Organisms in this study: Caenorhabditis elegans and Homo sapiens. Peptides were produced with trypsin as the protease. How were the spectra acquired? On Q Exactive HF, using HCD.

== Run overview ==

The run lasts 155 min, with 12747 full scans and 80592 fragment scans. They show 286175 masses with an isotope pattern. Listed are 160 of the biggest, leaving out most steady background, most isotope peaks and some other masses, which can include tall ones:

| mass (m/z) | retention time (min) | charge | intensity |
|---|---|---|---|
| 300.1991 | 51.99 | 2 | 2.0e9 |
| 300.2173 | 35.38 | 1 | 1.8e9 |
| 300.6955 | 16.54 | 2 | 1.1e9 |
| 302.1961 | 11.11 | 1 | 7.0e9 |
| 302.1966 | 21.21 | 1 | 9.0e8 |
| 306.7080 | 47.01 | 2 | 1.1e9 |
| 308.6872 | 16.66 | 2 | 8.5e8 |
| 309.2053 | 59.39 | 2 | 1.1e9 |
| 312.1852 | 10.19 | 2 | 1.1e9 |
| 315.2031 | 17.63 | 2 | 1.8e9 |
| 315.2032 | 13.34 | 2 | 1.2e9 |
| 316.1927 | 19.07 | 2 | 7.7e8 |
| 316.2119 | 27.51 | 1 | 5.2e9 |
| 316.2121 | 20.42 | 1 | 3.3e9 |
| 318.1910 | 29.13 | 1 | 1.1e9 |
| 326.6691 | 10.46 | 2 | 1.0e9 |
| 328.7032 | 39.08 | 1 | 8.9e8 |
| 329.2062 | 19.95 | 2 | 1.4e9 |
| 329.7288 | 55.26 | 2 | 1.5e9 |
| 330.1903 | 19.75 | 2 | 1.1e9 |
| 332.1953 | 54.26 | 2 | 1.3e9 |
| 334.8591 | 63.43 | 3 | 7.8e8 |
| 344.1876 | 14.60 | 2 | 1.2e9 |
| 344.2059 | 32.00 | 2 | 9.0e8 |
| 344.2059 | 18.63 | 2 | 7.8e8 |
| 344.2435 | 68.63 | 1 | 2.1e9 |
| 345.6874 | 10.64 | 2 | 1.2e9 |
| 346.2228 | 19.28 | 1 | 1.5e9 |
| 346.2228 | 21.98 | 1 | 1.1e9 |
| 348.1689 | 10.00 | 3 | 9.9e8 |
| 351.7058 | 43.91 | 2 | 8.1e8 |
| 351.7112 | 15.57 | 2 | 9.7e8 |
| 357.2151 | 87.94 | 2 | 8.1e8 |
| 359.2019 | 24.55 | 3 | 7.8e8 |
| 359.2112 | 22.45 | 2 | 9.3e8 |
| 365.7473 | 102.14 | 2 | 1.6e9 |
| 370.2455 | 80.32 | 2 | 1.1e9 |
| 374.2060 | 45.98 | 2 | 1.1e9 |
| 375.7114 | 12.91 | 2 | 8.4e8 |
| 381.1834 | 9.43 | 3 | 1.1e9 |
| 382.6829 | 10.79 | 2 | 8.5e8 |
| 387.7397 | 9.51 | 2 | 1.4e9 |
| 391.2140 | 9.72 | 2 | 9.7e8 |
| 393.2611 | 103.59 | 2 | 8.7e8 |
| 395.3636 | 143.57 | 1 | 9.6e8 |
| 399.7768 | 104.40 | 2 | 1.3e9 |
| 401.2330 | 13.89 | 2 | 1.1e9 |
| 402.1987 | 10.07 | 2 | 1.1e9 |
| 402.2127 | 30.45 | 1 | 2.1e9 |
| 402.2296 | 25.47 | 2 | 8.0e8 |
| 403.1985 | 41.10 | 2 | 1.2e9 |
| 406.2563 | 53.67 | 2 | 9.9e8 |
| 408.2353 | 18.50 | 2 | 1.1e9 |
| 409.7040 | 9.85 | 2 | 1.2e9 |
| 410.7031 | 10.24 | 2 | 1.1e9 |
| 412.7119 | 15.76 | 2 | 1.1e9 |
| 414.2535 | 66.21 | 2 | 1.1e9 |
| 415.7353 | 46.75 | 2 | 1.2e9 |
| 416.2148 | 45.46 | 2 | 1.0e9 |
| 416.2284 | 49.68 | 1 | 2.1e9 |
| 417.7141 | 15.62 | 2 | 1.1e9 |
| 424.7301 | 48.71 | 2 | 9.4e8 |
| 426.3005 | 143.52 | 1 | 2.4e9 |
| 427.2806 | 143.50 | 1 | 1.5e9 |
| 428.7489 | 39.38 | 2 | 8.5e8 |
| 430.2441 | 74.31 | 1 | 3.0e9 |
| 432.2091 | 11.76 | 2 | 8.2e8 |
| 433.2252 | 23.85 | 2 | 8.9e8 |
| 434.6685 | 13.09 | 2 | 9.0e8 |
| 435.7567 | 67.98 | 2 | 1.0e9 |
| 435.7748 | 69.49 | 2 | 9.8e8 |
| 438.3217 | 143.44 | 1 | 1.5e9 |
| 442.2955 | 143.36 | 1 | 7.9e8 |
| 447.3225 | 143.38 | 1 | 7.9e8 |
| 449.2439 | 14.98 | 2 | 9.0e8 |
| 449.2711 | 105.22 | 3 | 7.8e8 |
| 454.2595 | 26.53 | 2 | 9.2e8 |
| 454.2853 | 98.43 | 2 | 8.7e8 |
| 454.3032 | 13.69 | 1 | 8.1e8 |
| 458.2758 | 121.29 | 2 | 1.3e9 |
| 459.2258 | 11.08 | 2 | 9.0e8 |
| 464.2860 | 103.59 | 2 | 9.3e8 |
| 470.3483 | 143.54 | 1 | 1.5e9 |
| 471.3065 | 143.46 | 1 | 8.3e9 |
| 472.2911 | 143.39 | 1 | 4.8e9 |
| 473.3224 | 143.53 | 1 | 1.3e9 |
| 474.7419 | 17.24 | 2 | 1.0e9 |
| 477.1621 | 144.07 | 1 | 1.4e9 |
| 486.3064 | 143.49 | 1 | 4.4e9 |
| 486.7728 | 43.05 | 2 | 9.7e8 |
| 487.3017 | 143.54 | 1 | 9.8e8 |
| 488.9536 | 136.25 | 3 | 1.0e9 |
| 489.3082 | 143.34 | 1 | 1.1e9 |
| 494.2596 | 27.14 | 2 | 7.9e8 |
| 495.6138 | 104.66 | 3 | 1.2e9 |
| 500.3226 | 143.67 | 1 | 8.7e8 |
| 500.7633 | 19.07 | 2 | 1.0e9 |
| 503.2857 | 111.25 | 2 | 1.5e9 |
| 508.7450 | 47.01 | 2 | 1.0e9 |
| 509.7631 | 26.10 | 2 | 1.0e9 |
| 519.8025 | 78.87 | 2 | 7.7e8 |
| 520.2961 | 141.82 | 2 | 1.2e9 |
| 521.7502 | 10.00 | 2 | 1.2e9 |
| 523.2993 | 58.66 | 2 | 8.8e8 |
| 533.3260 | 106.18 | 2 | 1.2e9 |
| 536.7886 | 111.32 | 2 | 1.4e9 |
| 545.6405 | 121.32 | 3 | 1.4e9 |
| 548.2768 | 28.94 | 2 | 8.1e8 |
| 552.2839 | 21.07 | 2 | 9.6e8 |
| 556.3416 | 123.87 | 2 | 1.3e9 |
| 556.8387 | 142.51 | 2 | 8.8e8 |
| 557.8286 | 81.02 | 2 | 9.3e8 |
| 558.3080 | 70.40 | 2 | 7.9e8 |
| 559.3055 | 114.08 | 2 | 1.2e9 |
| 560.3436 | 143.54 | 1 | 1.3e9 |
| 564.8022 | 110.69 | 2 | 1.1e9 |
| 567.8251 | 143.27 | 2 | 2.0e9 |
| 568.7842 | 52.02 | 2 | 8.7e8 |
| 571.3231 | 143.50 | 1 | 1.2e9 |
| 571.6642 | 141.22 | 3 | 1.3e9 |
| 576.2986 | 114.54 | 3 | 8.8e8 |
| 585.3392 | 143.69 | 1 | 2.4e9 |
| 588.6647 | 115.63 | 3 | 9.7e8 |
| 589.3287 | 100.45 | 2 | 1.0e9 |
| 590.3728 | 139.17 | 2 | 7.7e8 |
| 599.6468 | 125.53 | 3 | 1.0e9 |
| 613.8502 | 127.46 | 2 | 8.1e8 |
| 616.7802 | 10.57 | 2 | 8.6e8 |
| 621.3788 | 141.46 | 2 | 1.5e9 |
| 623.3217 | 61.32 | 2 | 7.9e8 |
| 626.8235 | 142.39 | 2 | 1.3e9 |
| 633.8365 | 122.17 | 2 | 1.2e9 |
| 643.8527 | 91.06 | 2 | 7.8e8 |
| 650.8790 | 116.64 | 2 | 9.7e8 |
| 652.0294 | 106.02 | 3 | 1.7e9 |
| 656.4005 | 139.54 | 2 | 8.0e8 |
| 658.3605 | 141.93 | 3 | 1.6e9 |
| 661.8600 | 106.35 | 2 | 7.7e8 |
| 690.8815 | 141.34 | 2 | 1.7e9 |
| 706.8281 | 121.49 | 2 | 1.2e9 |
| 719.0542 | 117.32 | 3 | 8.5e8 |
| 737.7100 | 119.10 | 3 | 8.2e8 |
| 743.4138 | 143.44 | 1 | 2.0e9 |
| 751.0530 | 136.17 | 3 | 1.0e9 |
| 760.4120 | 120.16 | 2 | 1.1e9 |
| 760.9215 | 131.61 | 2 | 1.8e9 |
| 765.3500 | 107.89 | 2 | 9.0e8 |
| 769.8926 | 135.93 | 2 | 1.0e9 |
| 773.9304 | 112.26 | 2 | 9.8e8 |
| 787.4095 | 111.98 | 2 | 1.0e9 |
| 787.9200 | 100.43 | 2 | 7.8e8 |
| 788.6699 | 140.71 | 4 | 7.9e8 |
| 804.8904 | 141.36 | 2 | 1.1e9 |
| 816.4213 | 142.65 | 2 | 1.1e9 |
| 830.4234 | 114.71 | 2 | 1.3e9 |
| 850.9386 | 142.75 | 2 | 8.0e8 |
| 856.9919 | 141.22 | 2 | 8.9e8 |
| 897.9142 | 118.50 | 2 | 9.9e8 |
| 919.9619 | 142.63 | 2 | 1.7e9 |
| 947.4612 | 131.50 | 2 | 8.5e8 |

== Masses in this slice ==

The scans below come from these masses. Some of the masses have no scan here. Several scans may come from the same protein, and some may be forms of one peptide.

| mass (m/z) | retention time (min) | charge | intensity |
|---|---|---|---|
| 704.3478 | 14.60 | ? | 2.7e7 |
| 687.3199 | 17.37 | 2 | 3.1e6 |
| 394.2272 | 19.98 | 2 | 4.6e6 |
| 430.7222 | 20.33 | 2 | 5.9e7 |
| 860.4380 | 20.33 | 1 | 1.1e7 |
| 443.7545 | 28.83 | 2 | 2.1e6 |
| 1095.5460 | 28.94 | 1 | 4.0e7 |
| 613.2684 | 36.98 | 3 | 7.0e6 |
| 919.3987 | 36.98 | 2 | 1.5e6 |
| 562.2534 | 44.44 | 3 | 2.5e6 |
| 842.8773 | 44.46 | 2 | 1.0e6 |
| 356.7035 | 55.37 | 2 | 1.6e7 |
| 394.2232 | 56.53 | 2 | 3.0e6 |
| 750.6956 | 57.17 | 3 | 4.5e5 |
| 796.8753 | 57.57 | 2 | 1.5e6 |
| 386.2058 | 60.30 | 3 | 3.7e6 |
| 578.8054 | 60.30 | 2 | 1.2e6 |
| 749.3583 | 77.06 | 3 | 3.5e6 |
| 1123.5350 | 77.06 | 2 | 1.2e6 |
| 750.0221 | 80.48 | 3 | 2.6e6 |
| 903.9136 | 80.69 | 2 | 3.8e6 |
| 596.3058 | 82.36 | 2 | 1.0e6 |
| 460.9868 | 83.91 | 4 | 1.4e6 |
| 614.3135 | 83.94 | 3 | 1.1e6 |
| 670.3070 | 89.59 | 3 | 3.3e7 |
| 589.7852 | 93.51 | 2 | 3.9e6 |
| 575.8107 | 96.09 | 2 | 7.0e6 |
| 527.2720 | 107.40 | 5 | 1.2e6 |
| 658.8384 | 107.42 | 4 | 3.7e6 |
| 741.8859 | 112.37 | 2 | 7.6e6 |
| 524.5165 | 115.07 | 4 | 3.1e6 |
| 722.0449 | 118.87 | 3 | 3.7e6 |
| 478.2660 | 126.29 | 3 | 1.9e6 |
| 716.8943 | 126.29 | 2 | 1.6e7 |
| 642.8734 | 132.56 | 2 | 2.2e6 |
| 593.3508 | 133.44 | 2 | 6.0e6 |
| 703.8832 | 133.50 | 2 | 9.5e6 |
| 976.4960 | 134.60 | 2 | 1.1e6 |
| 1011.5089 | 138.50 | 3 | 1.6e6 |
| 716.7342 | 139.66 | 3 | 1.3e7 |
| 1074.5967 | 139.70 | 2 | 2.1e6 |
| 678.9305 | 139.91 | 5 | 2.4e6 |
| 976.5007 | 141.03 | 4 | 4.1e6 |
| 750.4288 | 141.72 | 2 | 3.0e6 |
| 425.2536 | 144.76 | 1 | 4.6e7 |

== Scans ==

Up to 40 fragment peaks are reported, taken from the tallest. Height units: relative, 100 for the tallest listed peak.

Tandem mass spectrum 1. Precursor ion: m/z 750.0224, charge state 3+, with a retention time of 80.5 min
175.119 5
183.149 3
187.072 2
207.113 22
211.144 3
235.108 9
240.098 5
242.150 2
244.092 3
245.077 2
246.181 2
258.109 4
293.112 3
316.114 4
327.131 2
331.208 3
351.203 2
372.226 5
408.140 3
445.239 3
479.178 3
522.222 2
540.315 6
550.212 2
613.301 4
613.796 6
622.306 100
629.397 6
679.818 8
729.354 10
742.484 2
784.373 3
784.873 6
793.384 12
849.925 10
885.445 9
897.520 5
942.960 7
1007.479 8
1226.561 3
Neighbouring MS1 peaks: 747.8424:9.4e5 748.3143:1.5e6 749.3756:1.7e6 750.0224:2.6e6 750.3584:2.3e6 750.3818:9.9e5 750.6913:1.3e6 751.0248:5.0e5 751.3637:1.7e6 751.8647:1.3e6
Call: AYEDALQVDPSNEEAREGVR, 99%
Source protein: Stress-induced-phosphoprotein 1 (sti-1, O16259)
Matched peaks: 175.119: y1 | 187.072: int(DA) | 207.113: a2 | 235.108: b2 | 242.150: int(LQ) | 244.092: int(NE) | 245.077: int(ED) | 293.112: int(YE) | 316.114: int(EDA) | 331.208: y3 | 408.140: int(YED) | 479.178: b4 | 522.222: a5 | 550.212: b5 | 613.301: y11-H2O²⁺ | 613.796: y11-NH3²⁺ | 622.306: y11²⁺ | 679.818: y12²⁺ | 729.354: y13²⁺ | 784.373: y14-H2O²⁺ | 784.873: y14-NH3²⁺ | 793.384: y14²⁺ | 849.925: y15²⁺ | 885.445: y16²⁺ | 942.960: y17²⁺ | 1007.479: y18²⁺

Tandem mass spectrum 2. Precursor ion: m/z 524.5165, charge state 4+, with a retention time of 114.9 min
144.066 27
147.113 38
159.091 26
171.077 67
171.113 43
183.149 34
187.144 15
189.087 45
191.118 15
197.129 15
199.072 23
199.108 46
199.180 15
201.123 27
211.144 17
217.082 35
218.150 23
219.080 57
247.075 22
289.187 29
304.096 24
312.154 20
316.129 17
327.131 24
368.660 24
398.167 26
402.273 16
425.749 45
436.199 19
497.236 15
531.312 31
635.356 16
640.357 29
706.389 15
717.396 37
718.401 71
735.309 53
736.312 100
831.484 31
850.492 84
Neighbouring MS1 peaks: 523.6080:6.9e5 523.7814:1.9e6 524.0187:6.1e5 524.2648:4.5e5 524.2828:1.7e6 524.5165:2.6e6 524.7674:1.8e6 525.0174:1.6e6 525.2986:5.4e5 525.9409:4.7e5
Call: DMGIAFNPNDAVPIAEHRK, 90%
Source protein: Nucleolar protein 16 (nol-16, Q94402)
Matched peaks: 147.113: y1 | 219.080: a2 | 247.075: b2 | 304.096: b3 | 327.131: int(PND) | 398.167: int(PNDA) | 425.749: y7²⁺ | 497.236: int(PNDAV) | 640.357: y5 | 850.492: y7

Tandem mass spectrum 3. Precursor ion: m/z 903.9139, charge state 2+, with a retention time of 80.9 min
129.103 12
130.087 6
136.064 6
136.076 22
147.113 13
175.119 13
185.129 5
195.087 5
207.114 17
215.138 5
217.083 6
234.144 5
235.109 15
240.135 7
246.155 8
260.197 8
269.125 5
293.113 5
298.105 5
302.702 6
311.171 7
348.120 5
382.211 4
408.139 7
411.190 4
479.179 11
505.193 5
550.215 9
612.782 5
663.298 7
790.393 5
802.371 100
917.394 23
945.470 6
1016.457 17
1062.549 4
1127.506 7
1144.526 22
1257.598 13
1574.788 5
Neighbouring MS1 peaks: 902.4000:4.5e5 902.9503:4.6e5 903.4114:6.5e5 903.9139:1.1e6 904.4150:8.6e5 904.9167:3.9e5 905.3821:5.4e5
Against scan 1, the neutral mass is about 441.23 Da lighter. The peaks in common include that scan's b2, b4, b5 and y1.
Call: AYEDALQVDPSNEEAR, 99%
Source protein: Stress-induced-phosphoprotein 1 (sti-1, O16259)
Matched peaks: 136.076: immonium Y | 175.119: y1 | 185.129: int(AL) | 207.114: a2 | 235.109: b2 | 246.155: y2 | 293.113: int(YE) | 408.139: int(YED) | 479.179: b4 | 550.215: b5 | 663.298: b6 | 802.371: y7 | 917.394: y8 | 1016.457: y9 | 1127.506: y10-NH3 | 1144.526: y10 | 1257.598: y11

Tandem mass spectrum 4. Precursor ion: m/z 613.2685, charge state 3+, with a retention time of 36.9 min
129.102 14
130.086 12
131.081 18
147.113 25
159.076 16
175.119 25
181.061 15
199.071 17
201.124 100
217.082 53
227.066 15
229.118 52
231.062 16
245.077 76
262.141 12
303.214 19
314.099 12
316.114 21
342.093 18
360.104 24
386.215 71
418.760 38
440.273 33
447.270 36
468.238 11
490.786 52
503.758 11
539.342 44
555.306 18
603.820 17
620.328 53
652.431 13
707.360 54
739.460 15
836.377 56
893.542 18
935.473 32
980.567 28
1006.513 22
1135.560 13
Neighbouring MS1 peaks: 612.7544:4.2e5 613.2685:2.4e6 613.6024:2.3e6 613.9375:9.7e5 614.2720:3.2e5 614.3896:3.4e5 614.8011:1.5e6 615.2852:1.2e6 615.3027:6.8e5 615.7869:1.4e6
Call: VEDDEDEAVESPHPNR, 99%
Source protein: Major facilitator superfamily (MFS) profile domain-containing protein (mct-4, H2L0E5)
Matched peaks: 175.119: y1 | 201.124: a2 | 229.118: b2 | 262.141: y4²⁺ | 316.114: int(DEA) | 342.093: int(EDD-H2O) | 360.104: int(EDD) | 386.215: y3 | 468.238: y8²⁺ | 503.758: y9²⁺ | 620.328: y5 | 707.360: y6 | 935.473: y8 | 1006.513: y9 | 1135.560: y10

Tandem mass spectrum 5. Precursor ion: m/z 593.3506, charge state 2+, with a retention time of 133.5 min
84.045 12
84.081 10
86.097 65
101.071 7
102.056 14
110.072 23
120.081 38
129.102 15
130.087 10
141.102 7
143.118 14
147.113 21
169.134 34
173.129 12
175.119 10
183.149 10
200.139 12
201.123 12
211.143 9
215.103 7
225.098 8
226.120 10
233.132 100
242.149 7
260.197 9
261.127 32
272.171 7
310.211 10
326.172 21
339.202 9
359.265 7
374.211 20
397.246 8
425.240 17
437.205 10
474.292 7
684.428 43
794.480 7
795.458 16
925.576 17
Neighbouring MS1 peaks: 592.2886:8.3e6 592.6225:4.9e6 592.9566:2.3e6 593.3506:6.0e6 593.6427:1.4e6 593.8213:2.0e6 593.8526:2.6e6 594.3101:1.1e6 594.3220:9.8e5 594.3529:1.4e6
Call: M(+15.99)IIQPLDVLK, 99%
Source protein: Mitochondrial thiamine pyrophosphate carrier (hpo-12, A3QMB9)
Matched peaks: 84.045: immonium Q-NH3 | 84.081: immonium K-NH3 | 86.097: immonium L/I | 101.071: immonium Q | 129.102: y1-H2O | 130.087: y1-NH3 | 147.113: y1 | 183.149: int(PL-CO) | 211.143: int(PL) | 215.103: int(DV) | 226.120: int(QP) | 233.132: a2 | 242.149: int(IQ) | 260.197: y2 | 261.127: b2 | 310.211: b3-CH4SO | 326.172: int(PLD) | 339.202: int(IQP) | 359.265: y3 | 374.211: b3 | 425.240: int(PLDV) | 474.292: y4 | 684.428: y6 | 794.480: y7-H2O | 795.458: y7-NH3 | 925.576: y8

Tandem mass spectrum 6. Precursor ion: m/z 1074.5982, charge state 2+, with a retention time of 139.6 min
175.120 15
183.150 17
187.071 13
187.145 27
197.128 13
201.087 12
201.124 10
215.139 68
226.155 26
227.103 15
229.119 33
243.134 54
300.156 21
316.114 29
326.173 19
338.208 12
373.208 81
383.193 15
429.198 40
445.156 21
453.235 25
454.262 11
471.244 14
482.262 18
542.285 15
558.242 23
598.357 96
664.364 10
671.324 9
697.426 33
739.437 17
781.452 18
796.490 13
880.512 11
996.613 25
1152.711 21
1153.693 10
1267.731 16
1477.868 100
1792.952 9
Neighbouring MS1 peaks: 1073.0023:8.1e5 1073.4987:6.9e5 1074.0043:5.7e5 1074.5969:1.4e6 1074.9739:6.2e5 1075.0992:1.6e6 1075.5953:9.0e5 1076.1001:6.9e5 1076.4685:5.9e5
Call: EIIDAEPIDGVSIVVPKPEK, 99%
Source protein: Nucleolar protein 16 (nol-16, Q94402)
Matched peaks: 187.071: int(DA) | 197.128: int(VP) | 201.087: int(AE) | 201.124: int(SI) | 215.139: a2 | 226.155: int(PK) | 227.103: int(EP) | 229.119: int(ID) | 243.134: b2 | 300.156: int(IDA) | 316.114: int(DAE) | 326.173: int(PID) | 338.208: b3-H2O | 373.208: y3 | 383.193: int(PIDG) | 429.198: int(IDAE) | 453.235: b4-H2O | 471.244: b4 | 482.262: int(PIDGV) | 542.285: b5 | 598.357: y5 | 671.324: b6 | 697.426: y6 | 739.437: y14²⁺ | 796.490: y7 | 996.613: y9 | 1152.711: y11 | 1267.731: y12 | 1477.868: y14 | 1792.952: y17

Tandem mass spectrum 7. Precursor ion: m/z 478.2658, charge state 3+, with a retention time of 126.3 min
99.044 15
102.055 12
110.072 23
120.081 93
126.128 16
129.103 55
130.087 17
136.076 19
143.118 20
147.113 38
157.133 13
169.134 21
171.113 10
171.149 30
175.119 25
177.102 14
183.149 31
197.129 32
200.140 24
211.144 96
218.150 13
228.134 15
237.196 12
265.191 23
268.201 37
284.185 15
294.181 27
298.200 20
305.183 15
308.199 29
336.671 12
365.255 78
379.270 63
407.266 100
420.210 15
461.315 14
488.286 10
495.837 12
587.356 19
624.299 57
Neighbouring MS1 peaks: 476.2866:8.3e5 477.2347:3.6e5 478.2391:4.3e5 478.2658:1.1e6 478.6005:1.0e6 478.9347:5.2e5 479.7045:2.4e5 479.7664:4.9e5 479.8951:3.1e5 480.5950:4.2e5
Call: VVNIGGLGVGFDSAK, 90%
Source protein: UDP-glucuronosyltransferase (ugt-62, Q21603)
Matched peaks: 120.081: immonium F | 129.103: y1-H2O | 130.087: y1-NH3 | 147.113: y1 | 171.149: a2 | 200.140: y2-H2O | 218.150: y2 | 228.134: int(IGG) | 305.183: y3 | 420.210: y4 | 624.299: y6

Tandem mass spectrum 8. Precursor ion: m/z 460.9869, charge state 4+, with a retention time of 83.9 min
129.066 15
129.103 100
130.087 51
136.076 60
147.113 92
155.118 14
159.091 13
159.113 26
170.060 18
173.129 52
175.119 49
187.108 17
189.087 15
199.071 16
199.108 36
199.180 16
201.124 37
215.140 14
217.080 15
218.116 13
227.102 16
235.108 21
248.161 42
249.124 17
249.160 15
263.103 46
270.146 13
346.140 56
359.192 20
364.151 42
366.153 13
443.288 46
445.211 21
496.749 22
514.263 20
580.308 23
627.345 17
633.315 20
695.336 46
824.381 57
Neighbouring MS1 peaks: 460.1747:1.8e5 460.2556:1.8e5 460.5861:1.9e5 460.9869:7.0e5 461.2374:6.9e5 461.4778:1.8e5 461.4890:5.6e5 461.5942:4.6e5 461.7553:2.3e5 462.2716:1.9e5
Call: FDTVLSSVNNHLHETK, 99%
Source protein: Copine family protein 1 (cpna-1, H2KYS8)
Matched peaks: 129.103: y1-H2O | 130.087: y1-NH3 | 147.113: y1 | 235.108: a2 | 248.161: y2 | 249.124: y4-NH3²⁺ | 263.103: b2 | 346.140: b3-H2O | 359.192: y3-H2O | 364.151: b3 | 366.153: int(NNH) | 445.211: b4-H2O | 496.749: y8²⁺ | 514.263: y4 | 627.345: y5 | 633.315: y11²⁺

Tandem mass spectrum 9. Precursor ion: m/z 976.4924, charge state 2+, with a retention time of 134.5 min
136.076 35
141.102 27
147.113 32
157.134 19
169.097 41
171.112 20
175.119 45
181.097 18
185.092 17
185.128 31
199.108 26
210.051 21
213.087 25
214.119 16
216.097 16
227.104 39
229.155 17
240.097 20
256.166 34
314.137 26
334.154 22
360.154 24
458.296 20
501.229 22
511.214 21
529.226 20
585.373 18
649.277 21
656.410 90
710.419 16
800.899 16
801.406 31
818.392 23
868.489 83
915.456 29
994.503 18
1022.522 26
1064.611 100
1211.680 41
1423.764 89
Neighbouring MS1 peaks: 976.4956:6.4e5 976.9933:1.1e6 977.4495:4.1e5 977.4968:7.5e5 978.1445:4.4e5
Call: APESGSPDFPVPDAPLTVR, 90%
Source protein: B3/B4 tRNA-binding domain-containing protein (CELE_Y54E10A.6, Q9N3F2)
Matched peaks: 141.102: a2 | 169.097: b2 | 175.119: y1 | 185.092: int(SP) | 199.108: int(PE-CO) | 213.087: int(PD) | 227.104: int(PE) | 314.137: int(PES) | 360.154: int(PDF) | 501.229: a6 | 511.214: b6-H2O | 529.226: b6 | 585.373: y5 | 656.410: y6 | 868.489: y8 | 1064.611: y10 | 1211.680: y11 | 1423.764: y13

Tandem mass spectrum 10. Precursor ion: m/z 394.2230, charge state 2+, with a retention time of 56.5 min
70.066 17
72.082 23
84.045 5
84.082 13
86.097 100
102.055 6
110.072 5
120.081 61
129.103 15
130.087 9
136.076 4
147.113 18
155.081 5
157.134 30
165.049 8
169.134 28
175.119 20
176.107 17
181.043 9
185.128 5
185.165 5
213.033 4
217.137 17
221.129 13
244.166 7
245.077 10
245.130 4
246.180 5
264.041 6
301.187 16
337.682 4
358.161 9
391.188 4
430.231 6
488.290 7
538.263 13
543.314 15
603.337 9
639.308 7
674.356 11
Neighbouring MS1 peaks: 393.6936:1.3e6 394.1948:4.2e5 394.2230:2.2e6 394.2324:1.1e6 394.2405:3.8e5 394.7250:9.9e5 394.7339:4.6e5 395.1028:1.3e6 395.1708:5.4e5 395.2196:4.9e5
Call: LMIEGPK, 99%
Source protein: Guanyl-specific ribonuclease pgl-3 (pgl-3, G5EBV6)
Matched peaks: 70.066: immonium P | 84.045: immonium E-H2O | 84.082: immonium K-NH3 | 86.097: immonium L/I | 102.055: immonium E | 129.103: y1-H2O | 130.087: y1-NH3 | 147.113: y1 | 217.137: a2 | 244.166: y2 | 245.130: b2 | 301.187: y3 | 337.682: y6²⁺ | 430.231: y4 | 543.314: y5 | 674.356: y6

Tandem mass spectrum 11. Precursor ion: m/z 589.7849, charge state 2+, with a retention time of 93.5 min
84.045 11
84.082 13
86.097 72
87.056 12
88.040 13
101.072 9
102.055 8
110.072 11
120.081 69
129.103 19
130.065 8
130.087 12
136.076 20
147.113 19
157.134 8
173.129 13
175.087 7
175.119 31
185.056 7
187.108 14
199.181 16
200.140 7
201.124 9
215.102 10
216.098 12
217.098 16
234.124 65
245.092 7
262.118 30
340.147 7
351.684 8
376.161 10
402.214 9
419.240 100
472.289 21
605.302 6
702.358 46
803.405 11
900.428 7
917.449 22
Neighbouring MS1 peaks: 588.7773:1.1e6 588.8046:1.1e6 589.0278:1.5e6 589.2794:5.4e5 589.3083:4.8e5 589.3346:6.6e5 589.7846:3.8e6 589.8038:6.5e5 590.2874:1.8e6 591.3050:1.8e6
Call: NFNTPADPFR, 99%
Source protein: DDB1- and CUL4-associated factor 13 (dcaf-13, Q23494)
Matched peaks: 87.056: a1 | 88.040: immonium D | 120.081: immonium F | 175.119: y1 | 216.098: int(NT) | 234.124: a2 | 245.092: b2-NH3 | 262.118: b2 | 351.684: y6²⁺ | 376.161: b3 | 419.240: y3 | 605.302: y5 | 702.358: y6 | 803.405: y7 | 900.428: y8-NH3 | 917.449: y8

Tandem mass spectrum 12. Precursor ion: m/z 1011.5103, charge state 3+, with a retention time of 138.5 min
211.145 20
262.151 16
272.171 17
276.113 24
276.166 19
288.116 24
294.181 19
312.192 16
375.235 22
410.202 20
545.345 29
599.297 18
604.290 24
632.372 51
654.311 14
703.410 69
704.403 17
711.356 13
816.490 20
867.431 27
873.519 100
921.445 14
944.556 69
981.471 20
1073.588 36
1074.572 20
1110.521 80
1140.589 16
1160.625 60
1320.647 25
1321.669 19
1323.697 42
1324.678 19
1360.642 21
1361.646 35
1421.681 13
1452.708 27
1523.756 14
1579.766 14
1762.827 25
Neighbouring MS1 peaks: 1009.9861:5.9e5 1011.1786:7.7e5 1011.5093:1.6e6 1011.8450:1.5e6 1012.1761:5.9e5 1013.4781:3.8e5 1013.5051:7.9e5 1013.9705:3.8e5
Call: VGYHPEAINEPLTSAEYSEAGLASGIVTR with an M+1 precursor, 99%
Source protein: Mitochondrial thiamine pyrophosphate carrier (hpo-12, A3QMB9)
Matched peaks: 211.145: int(PL) | 276.166: y2 | 288.116: int(SAE) | 294.181: int(PLT-H2O) | 312.192: int(PLT) | 375.235: y3 | 545.345: y5 | 604.290: b11²⁺ | 632.372: y6 | 654.311: int(PEAINE) | 703.410: y7 | 711.356: b13²⁺ | 816.490: y8 | 867.431: b8 | 873.519: y9 | 944.556: y10 | 981.471: b9 | 1073.588: y11 | 1110.521: b10 | 1160.625: y12 | 1320.647: b12 | 1323.697: y13 | 1421.681: b13 | 1452.708: y14 | 1523.756: y15 | 1579.766: b15

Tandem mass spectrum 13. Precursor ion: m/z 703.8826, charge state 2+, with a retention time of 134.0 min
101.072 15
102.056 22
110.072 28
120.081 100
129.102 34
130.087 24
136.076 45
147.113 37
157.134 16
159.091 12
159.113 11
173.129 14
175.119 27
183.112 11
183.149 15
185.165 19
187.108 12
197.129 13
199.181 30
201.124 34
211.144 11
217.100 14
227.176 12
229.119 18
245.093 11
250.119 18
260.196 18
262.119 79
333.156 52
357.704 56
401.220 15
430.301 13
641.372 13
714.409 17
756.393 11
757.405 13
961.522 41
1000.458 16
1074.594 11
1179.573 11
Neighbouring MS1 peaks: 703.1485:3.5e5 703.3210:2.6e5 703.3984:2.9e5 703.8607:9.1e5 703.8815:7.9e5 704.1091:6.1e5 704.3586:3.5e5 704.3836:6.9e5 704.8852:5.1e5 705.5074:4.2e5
Call: FNAISDESLGLLK, 99%
Source protein: DRIM domain-containing protein (utp-20, Q19545)
Matched peaks: 102.056: immonium E | 120.081: immonium F | 129.102: y1-H2O | 130.087: y1-NH3 | 147.113: y1 | 173.129: int(IS-CO) | 183.112: int(IS-H2O) | 199.181: int(LL-CO) | 201.124: int(IS) | 227.176: int(LL) | 245.093: b2-NH3 | 260.196: y2 | 262.119: b2 | 333.156: b3 | 430.301: y4 | 961.522: y9 | 1074.594: y10

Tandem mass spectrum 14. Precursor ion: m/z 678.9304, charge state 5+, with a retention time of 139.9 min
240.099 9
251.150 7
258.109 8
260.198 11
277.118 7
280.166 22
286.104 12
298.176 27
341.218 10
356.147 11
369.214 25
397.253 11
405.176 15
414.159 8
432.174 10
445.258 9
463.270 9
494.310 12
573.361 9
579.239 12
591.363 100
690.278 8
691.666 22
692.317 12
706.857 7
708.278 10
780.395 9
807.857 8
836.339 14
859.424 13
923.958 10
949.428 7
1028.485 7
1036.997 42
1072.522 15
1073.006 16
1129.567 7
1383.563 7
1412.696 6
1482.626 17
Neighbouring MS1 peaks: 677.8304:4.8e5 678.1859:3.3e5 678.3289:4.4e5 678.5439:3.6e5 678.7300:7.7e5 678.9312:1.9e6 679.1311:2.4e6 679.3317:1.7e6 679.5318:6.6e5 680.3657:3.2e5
Call: DSTQFEQIPSIAPEESAFGHDFEHVPPHLK with an M+1 precursor, 99%
Source protein: Copine family protein 1 (cpna-1, H2KYS8)
Matched peaks: 240.099: int(EQ-H2O) | 251.150: int(HL) | 258.109: int(EQ) | 260.198: y2 | 277.118: int(FE) | 280.166: int(IPS-H2O) | 286.104: b3-H2O | 298.176: int(IPS) | 356.147: int(PEE) | 369.214: int(PSIA) | 397.253: y3 | 405.176: int(QFE) | 414.159: b4-H2O | 432.174: b4 | 445.258: int(PPHL) | 494.310: y4 | 579.239: b5 | 591.363: y5 | 690.278: b6-H2O | 691.666: y18³⁺ | 706.857: y12²⁺ | 708.278: b6 | 780.395: y13²⁺ | 836.339: b7 | 859.424: y15²⁺ | 923.958: y16²⁺ | 949.428: b8 | 1028.485: b9-H2O | 1036.997: y18²⁺ | 1072.522: y19²⁺ | 1412.696: y12

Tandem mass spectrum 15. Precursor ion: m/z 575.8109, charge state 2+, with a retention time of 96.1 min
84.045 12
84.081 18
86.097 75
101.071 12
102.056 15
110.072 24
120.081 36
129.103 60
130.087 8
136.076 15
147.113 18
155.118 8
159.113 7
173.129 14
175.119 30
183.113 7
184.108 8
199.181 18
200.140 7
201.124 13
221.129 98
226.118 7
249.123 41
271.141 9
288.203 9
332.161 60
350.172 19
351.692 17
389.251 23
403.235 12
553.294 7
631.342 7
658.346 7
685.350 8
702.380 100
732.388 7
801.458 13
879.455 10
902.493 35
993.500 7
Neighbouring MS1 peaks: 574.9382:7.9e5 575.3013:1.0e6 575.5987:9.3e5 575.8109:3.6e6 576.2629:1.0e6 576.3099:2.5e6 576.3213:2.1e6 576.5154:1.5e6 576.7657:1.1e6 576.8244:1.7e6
Call: TFTVPTDTLR, 99%
Source protein: Uncharacterized protein (B0379.1, Q9XU45)
Matched peaks: 86.097: immonium L/I | 120.081: immonium F | 173.129: int(TV-CO) | 175.119: y1 | 183.113: int(TV-H2O) | 201.124: int(TV) | 221.129: a2 | 249.123: b2 | 288.203: y2 | 332.161: b3-H2O | 350.172: b3 | 351.692: y6²⁺ | 389.251: y3 | 685.350: y6-NH3 | 702.380: y6 | 902.493: y8

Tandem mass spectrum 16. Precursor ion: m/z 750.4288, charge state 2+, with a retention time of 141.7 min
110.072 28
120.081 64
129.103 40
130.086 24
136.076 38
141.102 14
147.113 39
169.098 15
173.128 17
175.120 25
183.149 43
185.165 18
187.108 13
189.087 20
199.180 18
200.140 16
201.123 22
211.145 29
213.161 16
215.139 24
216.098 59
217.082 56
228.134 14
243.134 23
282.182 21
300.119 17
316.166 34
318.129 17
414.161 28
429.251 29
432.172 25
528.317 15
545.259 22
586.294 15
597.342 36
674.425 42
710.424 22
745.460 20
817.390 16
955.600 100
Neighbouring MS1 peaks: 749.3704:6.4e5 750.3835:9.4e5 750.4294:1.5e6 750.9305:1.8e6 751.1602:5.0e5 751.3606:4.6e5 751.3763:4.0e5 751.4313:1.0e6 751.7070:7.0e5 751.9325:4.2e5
Call: SETNIPIAPFAIVK, 99%
Source protein: DRIM domain-containing protein (utp-20, Q19545)
Matched peaks: 120.081: immonium F | 129.103: y1-H2O | 130.086: y1-NH3 | 141.102: int(AP-CO) | 147.113: y1 | 169.098: int(AP) | 183.149: int(IP-CO) | 185.165: int(IV-CO) | 189.087: a2 | 200.140: int(NI-CO) | 211.145: int(IP) | 213.161: int(IV) | 216.098: int(TN) | 217.082: b2 | 228.134: int(NI) | 282.182: int(PIA) | 300.119: b3-H2O | 316.166: int(APF) | 318.129: b3 | 414.161: b4-H2O | 429.251: int(IAPF) | 432.172: b4 | 528.317: int(PFAIV) | 545.259: b5 | 597.342: int(PIAPFA) | 674.425: y6 | 745.460: y7 | 955.600: y9

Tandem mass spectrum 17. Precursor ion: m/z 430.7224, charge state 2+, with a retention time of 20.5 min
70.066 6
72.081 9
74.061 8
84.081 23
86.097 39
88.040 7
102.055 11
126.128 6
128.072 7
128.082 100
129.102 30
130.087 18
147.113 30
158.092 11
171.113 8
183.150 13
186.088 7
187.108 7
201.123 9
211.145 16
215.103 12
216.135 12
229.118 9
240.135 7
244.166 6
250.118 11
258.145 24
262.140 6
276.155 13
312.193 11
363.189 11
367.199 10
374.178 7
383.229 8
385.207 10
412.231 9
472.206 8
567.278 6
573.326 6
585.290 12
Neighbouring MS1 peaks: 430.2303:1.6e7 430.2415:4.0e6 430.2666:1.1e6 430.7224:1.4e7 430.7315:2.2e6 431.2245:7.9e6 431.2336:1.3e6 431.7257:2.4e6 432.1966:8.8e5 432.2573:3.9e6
Call: LPTADSEK, 99%
Source protein: Neurofilament heavy polypeptide-like (CELE_H39E23.3, Q564Q6)
Matched peaks: 70.066: immonium P | 74.061: immonium T | 84.081: immonium K-NH3 | 86.097: immonium L/I | 88.040: immonium D | 102.055: immonium E | 129.102: y1-H2O | 130.087: y1-NH3 | 147.113: y1 | 183.150: a2 | 211.145: b2 | 258.145: y2-H2O | 276.155: y2 | 312.193: b3 | 363.189: y3 | 374.178: y7²⁺ | 383.229: b4 | 472.206: int(PTADS) | 567.278: b6-H2O | 585.290: b6

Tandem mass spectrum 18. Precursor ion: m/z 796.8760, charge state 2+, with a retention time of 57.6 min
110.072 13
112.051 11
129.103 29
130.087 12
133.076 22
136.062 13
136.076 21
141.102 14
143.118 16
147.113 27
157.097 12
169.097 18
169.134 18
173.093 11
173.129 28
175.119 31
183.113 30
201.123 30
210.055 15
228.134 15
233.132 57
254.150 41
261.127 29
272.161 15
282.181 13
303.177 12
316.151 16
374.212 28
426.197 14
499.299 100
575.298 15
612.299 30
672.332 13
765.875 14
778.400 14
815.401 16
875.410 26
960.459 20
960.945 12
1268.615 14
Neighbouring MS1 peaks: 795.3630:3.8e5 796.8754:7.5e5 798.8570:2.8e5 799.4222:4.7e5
Call: M(+15.99)ILEQM(+15.99)SNDPGAVR, 90%
Source protein: Stress-induced-phosphoprotein 1 (sti-1, O16259)
Matched peaks: 175.119: y1 | 228.134: int(GAV) | 233.132: a2 | 261.127: b2 | 374.212: b3 | 499.299: y5 | 815.401: y8 | 1268.615: y12-CH4SO

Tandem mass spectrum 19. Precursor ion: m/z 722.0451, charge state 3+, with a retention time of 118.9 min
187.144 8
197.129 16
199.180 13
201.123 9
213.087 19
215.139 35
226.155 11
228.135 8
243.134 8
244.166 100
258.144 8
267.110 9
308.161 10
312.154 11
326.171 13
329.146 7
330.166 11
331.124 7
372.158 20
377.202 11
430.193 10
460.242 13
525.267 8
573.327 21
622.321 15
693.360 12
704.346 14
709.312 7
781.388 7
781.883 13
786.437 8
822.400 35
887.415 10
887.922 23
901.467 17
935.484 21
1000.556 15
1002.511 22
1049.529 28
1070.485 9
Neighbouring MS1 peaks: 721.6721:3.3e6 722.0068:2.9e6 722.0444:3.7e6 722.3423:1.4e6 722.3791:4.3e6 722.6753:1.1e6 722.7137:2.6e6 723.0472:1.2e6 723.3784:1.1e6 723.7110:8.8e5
Call: ILEHEAELNLTDNVITDPK, 99%
Source protein: ATP synthase subunit s-like protein (CELE_Y53G8AR.8, Q9N3G1)
Matched peaks: 187.144: int(LT-CO) | 197.129: int(LT-H2O) | 199.180: a2 | 213.087: int(DP) | 215.139: int(LT) | 226.155: y2-H2O | 228.135: int(LN) | 243.134: int(LE) | 244.166: y2 | 267.110: int(EH) | 312.154: int(LTD-H2O) | 329.146: int(DNV) | 330.166: int(LTD) | 331.124: int(TDN) | 430.193: int(TDNV) | 460.242: y4 | 525.267: b9²⁺ | 573.327: y5 | 622.321: b5 | 693.360: b6 | 786.437: y7 | 822.400: b7 | 901.467: y8 | 935.484: b8 | 1002.511: y9 | 1049.529: b9

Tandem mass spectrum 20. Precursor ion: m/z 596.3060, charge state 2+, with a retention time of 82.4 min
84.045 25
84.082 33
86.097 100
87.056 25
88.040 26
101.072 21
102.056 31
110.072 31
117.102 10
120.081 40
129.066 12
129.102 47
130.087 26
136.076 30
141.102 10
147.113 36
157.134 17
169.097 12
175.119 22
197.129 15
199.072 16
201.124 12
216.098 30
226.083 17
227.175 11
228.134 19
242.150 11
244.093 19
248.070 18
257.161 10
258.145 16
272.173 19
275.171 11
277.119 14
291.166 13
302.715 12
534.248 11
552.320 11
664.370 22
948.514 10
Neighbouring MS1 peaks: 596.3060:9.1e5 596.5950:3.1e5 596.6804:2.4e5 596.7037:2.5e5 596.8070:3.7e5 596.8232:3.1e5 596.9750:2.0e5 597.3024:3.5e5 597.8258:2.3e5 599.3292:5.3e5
Call: NENGIFEIQK, 80%
Source protein: DNL-type domain-containing protein (CELE_F53A3.7, Q9TXQ4), if the peptide is right
Matched peaks: 84.045: immonium E-H2O | 84.082: immonium K-NH3 | 86.097: immonium L/I | 87.056: a1 | 101.072: immonium Q | 102.056: immonium E | 120.081: immonium F | 129.102: y1-H2O | 130.087: y1-NH3 | 147.113: y1 | 216.098: a2 | 226.083: b2-H2O | 242.150: int(IQ) | 244.093: b2 | 257.161: y2-H2O | 258.145: y2-NH3 | 275.171: y2 | 277.119: int(FE) | 664.370: y5 | 948.514: y8

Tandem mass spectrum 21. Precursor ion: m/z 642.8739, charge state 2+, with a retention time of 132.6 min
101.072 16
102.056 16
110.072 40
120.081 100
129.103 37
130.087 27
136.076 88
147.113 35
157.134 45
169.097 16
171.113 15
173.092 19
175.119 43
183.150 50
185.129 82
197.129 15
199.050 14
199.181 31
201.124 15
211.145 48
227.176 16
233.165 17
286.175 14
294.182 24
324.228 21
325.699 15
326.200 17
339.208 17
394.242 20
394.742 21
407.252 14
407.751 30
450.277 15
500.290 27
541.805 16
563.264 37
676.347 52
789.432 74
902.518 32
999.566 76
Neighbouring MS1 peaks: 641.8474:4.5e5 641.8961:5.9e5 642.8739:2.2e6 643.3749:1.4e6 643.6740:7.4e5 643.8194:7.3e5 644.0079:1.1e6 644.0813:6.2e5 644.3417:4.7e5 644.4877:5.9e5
Call: LATPLLIC(+57.02)VER, 99%
Source protein: DRIM domain-containing protein (utp-20, Q19545)
Matched peaks: 102.056: immonium E | 157.134: a2 | 175.119: y1 | 185.129: b2 | 286.175: b3 | 324.228: int(PLL) | 500.290: y8²⁺ | 541.805: y9-H2O²⁺ | 563.264: y4 | 676.347: y5 | 789.432: y6 | 902.518: y7 | 999.566: y8

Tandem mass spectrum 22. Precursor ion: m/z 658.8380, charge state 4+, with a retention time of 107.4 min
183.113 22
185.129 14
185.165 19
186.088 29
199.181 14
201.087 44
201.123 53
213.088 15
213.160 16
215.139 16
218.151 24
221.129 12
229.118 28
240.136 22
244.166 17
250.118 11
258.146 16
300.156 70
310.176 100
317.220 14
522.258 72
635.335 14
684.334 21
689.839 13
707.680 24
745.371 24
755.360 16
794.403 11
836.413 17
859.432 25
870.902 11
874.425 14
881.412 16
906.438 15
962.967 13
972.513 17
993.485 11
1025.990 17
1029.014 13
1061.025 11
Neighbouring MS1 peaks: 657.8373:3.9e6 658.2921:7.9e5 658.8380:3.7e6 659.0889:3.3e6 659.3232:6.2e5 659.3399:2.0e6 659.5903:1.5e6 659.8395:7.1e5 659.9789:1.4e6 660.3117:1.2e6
Call: VAEVLANGGHDVTM(+15.99)IHLSHLPDYK, 90%
Source protein: UDP-glucuronosyltransferase (ugt-62, Q21603)
Matched peaks: 183.113: int(VT-H2O) | 185.129: int(LA) | 185.165: int(VL-CO) | 186.088: int(AN) | 201.087: int(AE) | 201.123: int(VT) | 213.088: int(PD) | 213.160: int(VL) | 229.118: int(EV) | 300.156: b3 | 310.176: y2 | 522.258: y4 | 635.335: y5 | 707.680: y19³⁺ | 745.371: y20³⁺ | 755.360: y6-NH3 | 794.403: b9-NH3 | 859.432: y7 | 972.513: y8 | 1029.014: y19-CH4SO²⁺ | 1061.025: y19²⁺

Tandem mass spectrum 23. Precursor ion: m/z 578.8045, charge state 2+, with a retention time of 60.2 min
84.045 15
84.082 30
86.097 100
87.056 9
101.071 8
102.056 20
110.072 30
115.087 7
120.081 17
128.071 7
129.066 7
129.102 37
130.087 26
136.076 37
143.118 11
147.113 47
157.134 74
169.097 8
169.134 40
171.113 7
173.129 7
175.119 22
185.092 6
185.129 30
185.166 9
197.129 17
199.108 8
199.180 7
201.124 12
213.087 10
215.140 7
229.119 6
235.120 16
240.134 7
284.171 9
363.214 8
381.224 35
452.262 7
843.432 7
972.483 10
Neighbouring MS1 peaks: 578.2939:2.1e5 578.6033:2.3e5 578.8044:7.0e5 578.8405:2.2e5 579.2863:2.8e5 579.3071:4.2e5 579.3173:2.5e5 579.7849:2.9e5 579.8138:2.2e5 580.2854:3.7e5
Call: AIEYDLAPHK, 99%
Source protein: Uncharacterized protein (B0379.1, Q9XU45)
Matched peaks: 84.045: immonium E-H2O | 84.082: immonium K-NH3 | 86.097: immonium L/I | 102.056: immonium E | 110.072: immonium H | 129.102: y1-H2O | 130.087: y1-NH3 | 136.076: immonium Y | 147.113: y1 | 157.134: a2 | 169.097: int(AP) | 185.129: b2 | 201.124: int(DL-CO) | 229.119: int(DL) | 235.120: int(PH) | 284.171: y2 | 363.214: y3-H2O | 381.224: y3 | 452.262: y4 | 843.432: y7 | 972.483: y8

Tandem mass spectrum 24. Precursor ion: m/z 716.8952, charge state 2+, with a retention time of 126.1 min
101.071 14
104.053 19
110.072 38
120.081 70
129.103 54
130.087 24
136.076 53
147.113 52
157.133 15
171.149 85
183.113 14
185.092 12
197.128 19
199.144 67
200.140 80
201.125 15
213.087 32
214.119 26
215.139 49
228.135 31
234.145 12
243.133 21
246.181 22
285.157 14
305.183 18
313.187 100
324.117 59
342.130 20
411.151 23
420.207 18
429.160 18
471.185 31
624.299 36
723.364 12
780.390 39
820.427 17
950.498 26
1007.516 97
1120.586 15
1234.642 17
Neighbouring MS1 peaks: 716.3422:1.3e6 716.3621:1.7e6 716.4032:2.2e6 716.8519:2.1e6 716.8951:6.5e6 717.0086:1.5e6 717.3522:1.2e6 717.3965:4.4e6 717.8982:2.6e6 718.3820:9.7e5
Same neutral mass as scan 7, in a different charge state and at about the same time. The peaks in common include scan 7's y1, y3, y4 and y6.
Call: VVNIGGLGVGFDSAK, 99%
Source protein: UDP-glucuronosyltransferase (ugt-62, Q21603)
Matched peaks: 120.081: immonium F | 129.103: y1-H2O | 130.087: y1-NH3 | 147.113: y1 | 171.149: a2 | 199.144: b2 | 200.140: y2-H2O | 201.125: y2-NH3 | 214.119: int(VN) | 228.135: int(NI) | 285.157: int(NIG) | 305.183: y3 | 313.187: b3 | 420.207: y4 | 624.299: y6 | 723.364: y7 | 780.390: y8 | 950.498: y10 | 1007.516: y11 | 1234.642: y13

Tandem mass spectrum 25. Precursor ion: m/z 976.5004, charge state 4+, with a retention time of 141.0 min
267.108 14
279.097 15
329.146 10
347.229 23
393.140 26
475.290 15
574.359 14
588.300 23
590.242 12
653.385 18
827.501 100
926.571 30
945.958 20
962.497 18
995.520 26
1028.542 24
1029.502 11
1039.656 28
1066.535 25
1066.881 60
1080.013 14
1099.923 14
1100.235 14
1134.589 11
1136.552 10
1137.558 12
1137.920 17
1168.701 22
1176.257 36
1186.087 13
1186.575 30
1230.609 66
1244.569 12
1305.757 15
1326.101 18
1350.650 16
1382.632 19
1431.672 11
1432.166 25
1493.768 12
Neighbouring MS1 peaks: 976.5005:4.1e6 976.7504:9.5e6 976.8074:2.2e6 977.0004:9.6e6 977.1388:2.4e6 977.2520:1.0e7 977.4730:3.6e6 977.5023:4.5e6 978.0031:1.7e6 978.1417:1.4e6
Call: TLYDNVDVVTIRENTEGEYSGIEHEIVPGVVQSIK, 90%
Source protein: Probable isocitrate dehydrogenase [NAD] subunit alpha, mitochondrial (idha-1, Q93714)
Matched peaks: 329.146: int(DNV) | 347.229: y3 | 393.140: int(YDN) | 475.290: y4 | 574.359: y5 | 653.385: y12²⁺ | 827.501: y8 | 926.571: y9 | 1039.656: y10 | 1168.701: y11 | 1305.757: y12

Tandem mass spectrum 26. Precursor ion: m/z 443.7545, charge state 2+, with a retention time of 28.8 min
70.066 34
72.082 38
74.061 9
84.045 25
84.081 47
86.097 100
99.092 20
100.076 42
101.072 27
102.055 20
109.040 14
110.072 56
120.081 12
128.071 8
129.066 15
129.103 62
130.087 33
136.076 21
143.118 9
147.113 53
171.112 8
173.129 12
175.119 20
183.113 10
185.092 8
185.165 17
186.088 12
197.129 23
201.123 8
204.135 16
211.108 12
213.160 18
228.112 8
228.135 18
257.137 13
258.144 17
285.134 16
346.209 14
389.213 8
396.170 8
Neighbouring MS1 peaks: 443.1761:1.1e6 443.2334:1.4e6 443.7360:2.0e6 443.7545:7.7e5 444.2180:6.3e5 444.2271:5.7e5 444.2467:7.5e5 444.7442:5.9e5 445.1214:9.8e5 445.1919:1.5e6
Call: LNEAIAQK, 80%
Source protein: Golgin subfamily A conserved domain-containing protein (golg-2, Q19989), if the peptide is right
Matched peaks: 84.045: immonium E-H2O | 84.081: immonium K-NH3 | 86.097: immonium L/I | 101.072: immonium Q | 102.055: immonium E | 129.103: y1-H2O | 130.087: y1-NH3 | 147.113: y1 | 211.108: b2-NH3 | 228.135: b2 | 258.144: y2-NH3 | 346.209: y3

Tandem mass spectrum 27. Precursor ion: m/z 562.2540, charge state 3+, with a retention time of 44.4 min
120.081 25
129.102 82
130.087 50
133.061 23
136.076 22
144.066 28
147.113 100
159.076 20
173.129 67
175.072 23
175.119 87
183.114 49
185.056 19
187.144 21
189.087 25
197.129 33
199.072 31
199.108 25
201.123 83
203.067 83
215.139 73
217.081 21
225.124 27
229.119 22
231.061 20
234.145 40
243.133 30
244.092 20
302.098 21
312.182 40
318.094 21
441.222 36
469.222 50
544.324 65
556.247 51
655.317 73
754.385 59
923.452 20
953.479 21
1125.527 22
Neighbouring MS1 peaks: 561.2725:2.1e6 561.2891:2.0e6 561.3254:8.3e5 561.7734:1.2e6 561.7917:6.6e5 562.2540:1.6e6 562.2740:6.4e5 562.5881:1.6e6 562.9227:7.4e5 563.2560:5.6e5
Call: LSDDEGDAQVVDEHR, 99%
Source protein: DRIM domain-containing protein (utp-20, Q19545)
Matched peaks: 173.129: a2 | 175.119: y1 | 183.114: b2-H2O | 201.123: b2 | 244.092: int(GDA) | 302.098: int(DEG) | 312.182: y2 | 318.094: int(SDD) | 441.222: y3 | 556.247: y4 | 655.317: y5 | 754.385: y6 | 953.479: y8 | 1125.527: y10

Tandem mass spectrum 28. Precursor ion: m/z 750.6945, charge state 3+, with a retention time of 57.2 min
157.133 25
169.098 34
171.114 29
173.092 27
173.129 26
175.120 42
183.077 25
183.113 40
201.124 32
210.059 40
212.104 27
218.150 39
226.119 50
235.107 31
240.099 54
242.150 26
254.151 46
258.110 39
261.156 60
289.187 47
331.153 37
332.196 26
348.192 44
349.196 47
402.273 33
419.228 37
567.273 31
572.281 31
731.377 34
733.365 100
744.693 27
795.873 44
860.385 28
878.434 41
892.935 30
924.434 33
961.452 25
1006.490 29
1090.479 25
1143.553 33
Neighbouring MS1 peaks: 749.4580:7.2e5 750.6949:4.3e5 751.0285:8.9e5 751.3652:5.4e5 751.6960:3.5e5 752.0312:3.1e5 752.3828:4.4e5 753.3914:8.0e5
Call: EQAHSVQNNVHQFAEQAANK, 99%
Source protein: Copine family protein 1 (cpna-1, H2KYS8)
Matched peaks: 240.099: b2-H2O | 258.110: b2 | 261.156: y2 | 332.196: y3 | 572.281: y10²⁺ | 731.377: y7 | 744.693: prec-H2O³⁺ | 795.873: b14²⁺ | 860.385: b15²⁺ | 878.434: y8 | 892.935: y16²⁺ | 924.434: b16²⁺ | 961.452: y17²⁺ | 1006.490: y9 | 1090.479: b10-NH3 | 1143.553: y10

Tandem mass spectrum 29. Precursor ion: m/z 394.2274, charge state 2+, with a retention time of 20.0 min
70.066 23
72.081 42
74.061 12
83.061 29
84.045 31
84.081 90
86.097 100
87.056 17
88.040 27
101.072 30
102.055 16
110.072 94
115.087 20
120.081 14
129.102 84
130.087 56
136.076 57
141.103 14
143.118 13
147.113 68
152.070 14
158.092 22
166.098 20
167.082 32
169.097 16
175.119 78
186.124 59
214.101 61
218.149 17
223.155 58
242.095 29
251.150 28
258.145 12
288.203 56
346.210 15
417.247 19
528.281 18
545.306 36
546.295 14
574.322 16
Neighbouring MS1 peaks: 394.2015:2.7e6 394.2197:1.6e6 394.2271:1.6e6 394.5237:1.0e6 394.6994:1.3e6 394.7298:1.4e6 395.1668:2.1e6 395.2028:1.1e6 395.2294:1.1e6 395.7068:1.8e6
Call: HIFTAAK, 90%
Source protein: DDB1- and CUL4-associated factor 13 (dcaf-13, Q23494)
Matched peaks: 74.061: immonium T | 84.081: immonium K-NH3 | 86.097: immonium L/I | 110.072: immonium H | 120.081: immonium F | 129.102: y1-H2O | 130.087: y1-NH3 | 147.113: y1 | 218.149: y2 | 223.155: a2 | 251.150: b2

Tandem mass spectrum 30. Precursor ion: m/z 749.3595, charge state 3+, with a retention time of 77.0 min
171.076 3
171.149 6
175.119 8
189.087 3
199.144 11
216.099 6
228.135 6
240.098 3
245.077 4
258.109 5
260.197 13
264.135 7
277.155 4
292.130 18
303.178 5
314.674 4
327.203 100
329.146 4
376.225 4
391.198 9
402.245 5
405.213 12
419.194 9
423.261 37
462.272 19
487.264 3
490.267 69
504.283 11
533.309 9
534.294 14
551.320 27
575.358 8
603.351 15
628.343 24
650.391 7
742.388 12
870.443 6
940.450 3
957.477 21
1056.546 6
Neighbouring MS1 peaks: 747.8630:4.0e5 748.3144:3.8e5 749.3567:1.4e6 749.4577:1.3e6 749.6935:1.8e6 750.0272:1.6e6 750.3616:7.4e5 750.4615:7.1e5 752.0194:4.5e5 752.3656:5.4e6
Call: STSAASGAIEDEAVSQNPEVQR, 90%
Source protein: Major facilitator superfamily (MFS) profile domain-containing protein (mct-4, H2L0E5)
Matched peaks: 171.076: b2-H2O | 175.119: y1 | 189.087: b2 | 216.099: int(ASG) | 258.109: b3-H2O | 303.178: y2 | 314.674: y5²⁺ | 329.146: b4-H2O | 402.245: y3 | 628.343: y5 | 742.388: y6 | 870.443: y7 | 940.450: y8-NH3 | 957.477: y8 | 1056.546: y9

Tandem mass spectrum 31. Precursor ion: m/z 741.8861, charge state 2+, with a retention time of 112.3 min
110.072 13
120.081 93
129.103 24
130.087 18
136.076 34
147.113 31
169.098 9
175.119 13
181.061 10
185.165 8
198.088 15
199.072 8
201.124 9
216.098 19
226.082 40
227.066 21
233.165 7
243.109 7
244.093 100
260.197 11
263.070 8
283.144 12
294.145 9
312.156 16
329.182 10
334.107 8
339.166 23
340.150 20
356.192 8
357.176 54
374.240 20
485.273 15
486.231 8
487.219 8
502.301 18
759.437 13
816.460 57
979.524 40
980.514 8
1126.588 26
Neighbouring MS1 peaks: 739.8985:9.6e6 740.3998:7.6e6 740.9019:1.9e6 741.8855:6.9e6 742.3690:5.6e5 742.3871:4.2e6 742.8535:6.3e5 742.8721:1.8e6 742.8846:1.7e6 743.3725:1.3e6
Call: QDIFYGGSIQNLK, 99%
Source protein: Major facilitator superfamily (MFS) profile domain-containing protein (mct-4, H2L0E5)
Matched peaks: 120.081: immonium F | 129.103: y1-H2O | 130.087: y1-NH3 | 136.076: immonium Y | 147.113: y1 | 201.124: int(SI) | 216.098: a2 | 226.082: b2-H2O | 227.066: b2-NH3 | 243.109: int(QN) | 244.093: b2 | 260.197: y2 | 329.182: a3 | 339.166: b3-H2O | 340.150: b3-NH3 | 356.192: int(IQN) | 357.176: b3 | 374.240: y3 | 485.273: y4-NH3 | 486.231: b4-H2O | 487.219: b4-NH3 | 502.301: y4 | 759.437: y7 | 816.460: y8 | 979.524: y9 | 1126.588: y10

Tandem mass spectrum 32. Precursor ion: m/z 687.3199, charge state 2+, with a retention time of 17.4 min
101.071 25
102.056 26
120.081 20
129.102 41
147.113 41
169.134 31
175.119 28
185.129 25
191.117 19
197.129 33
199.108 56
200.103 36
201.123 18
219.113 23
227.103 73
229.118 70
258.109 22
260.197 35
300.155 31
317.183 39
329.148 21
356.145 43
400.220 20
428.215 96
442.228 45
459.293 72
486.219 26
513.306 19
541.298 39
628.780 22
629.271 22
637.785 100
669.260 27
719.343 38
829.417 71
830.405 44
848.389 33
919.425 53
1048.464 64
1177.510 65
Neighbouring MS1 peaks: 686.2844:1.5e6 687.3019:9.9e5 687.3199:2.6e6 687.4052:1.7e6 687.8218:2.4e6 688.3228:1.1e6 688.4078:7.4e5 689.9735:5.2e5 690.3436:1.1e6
Call: VPEEAENQQSSR, 99%
Source protein: Golgin subfamily A conserved domain-containing protein (golg-2, Q19989)
Matched peaks: 101.071: immonium Q | 102.056: immonium E | 169.134: a2 | 175.119: y1 | 197.129: b2 | 356.145: int(PEE) | 628.780: y11-H2O²⁺ | 629.271: y11-NH3²⁺ | 637.785: y11²⁺ | 719.343: y6 | 848.389: y7 | 919.425: y8 | 1048.464: y9 | 1177.510: y10

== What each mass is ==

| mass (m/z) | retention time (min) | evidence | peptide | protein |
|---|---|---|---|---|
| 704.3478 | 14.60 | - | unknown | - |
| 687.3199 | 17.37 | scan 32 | VPEEAENQQSSR | golg-2 |
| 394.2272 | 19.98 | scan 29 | HIFTAAK | dcaf-13 |
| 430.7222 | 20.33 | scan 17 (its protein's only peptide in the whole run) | LPTADSEK | Neurofilament heavy polypeptide-like (Q564Q6) (rests on one peptide) |
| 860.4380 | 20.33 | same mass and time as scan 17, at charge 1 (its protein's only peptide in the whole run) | LPTADSEK | Neurofilament heavy polypeptide-like (Q564Q6) (rests on one peptide) |
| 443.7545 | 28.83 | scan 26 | LNEAIAQK (uncertain) | golg-2, if the peptide is right |
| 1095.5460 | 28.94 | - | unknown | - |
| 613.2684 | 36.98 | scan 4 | VEDDEDEAVESPHPNR | mct-4 |
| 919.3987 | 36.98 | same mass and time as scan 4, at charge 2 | VEDDEDEAVESPHPNR | mct-4 |
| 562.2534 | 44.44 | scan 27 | LSDDEGDAQVVDEHR | utp-20 |
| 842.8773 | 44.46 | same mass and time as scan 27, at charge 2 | LSDDEGDAQVVDEHR | utp-20 |
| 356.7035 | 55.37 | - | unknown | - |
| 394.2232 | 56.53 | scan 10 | LMIEGPK | pgl-3 |
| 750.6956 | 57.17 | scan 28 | EQAHSVQNNVHQFAEQAANK | cpna-1 |
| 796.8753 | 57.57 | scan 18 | M(+15.99)ILEQM(+15.99)SNDPGAVR | sti-1 |
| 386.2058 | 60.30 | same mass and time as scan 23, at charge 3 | AIEYDLAPHK | Uncharacterized protein (Q9XU45) |
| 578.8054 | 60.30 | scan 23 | AIEYDLAPHK | Uncharacterized protein (Q9XU45) |
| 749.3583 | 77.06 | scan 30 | STSAASGAIEDEAVSQNPEVQR | mct-4 |
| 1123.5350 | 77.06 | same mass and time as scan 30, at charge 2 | STSAASGAIEDEAVSQNPEVQR | mct-4 |
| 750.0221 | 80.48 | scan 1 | AYEDALQVDPSNEEAREGVR | sti-1 |
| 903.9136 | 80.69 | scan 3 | AYEDALQVDPSNEEAR | sti-1 |
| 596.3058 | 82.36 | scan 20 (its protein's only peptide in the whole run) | NENGIFEIQK (uncertain) | DNL-type domain-containing protein (Q9TXQ4), if the peptide is right (rests on one peptide) |
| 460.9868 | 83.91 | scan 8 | FDTVLSSVNNHLHETK | cpna-1 |
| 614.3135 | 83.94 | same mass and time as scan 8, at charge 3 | FDTVLSSVNNHLHETK | cpna-1 |
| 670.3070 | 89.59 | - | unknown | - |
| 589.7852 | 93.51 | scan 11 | NFNTPADPFR | dcaf-13 |
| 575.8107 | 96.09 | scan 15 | TFTVPTDTLR | Uncharacterized protein (Q9XU45) |
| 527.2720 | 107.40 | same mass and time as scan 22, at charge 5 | VAEVLANGGHDVTM(+15.99)IHLSHLPDYK | ugt-62 |
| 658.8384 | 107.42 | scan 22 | VAEVLANGGHDVTM(+15.99)IHLSHLPDYK | ugt-62 |
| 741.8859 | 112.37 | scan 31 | QDIFYGGSIQNLK | mct-4 |
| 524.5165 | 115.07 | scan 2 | DMGIAFNPNDAVPIAEHRK | nol-16 |
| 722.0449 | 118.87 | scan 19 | ILEHEAELNLTDNVITDPK | ATP synthase subunit s-like protein (Q9N3G1) |
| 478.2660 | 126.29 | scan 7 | VVNIGGLGVGFDSAK | ugt-62 |
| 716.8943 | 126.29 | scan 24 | VVNIGGLGVGFDSAK | ugt-62 |
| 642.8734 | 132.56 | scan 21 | LATPLLIC(+57.02)VER | utp-20 |
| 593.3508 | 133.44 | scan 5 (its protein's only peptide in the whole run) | M(+15.99)IIQPLDVLK | hpo-12 (rests on one peptide) |
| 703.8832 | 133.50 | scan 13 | FNAISDESLGLLK | utp-20 |
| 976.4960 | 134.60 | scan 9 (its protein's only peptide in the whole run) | APESGSPDFPVPDAPLTVR | B3/B4 tRNA-binding domain-containing protein (Q9N3F2) (rests on one peptide) |
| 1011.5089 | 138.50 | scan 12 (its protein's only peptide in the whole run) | VGYHPEAINEPLTSAEYSEAGLASGIVTR with an M+1 precursor | hpo-12 (rests on one peptide) |
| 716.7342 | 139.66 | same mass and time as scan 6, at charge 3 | EIIDAEPIDGVSIVVPKPEK | nol-16 |
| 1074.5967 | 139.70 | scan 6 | EIIDAEPIDGVSIVVPKPEK | nol-16 |
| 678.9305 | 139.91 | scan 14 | DSTQFEQIPSIAPEESAFGHDFEHVPPHLK with an M+1 precursor | cpna-1 |
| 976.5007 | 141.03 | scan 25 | TLYDNVDVVTIRENTEGEYSGIEHEIVPGVVQSIK | idha-1 |
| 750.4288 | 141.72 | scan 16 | SETNIPIAPFAIVK | utp-20 |
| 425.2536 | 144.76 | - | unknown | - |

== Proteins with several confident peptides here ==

- Scans 1, 3 and 18: 3 peptides of Stress-induced-phosphoprotein 1 (sti-1, O16259). These scans cover residues 230-249 and 283-296 of its 320 residues.
- Scans 2 and 6: 2 peptides of Nucleolar protein 16 (nol-16, Q94402). These scans cover residues 56-94 of its 189 residues.
- Scans 4, 30 and 31: 3 peptides of Major facilitator superfamily (MFS) profile domain-containing protein (mct-4, H2L0E5). These scans cover residues 222-259 and 360-372 of its 677 residues.
- Scans 5 and 12: 2 peptides of Mitochondrial thiamine pyrophosphate carrier (hpo-12, A3QMB9). These scans cover residues 2-40 of its 313 residues.
- Scans 7, 22 and 24: 2 peptides of UDP-glucuronosyltransferase (ugt-62, Q21603). These scans cover residues 37-60 and 270-284 of its 531 residues.
- Scans 8, 14 and 28: 3 peptides of Copine family protein 1 (cpna-1, H2KYS8). These scans cover residues 106-125, 146-161 and 171-200 of its 1107 residues.
- Scans 11 and 29: 2 peptides of DDB1- and CUL4-associated factor 13 (dcaf-13, Q23494). These scans cover residues 27-36 and 396-402 of its 444 residues.
- Scans 13, 16, 21 and 27: 4 peptides of DRIM domain-containing protein (utp-20, Q19545). These scans cover residues 980-994, 1181-1194, 1340-1350 and 1619-1631 of its 2637 residues.
- Scans 15 and 23: 2 peptides of Uncharacterized protein (B0379.1, Q9XU45). These scans cover residues 89-98 and 141-150 of its 212 residues.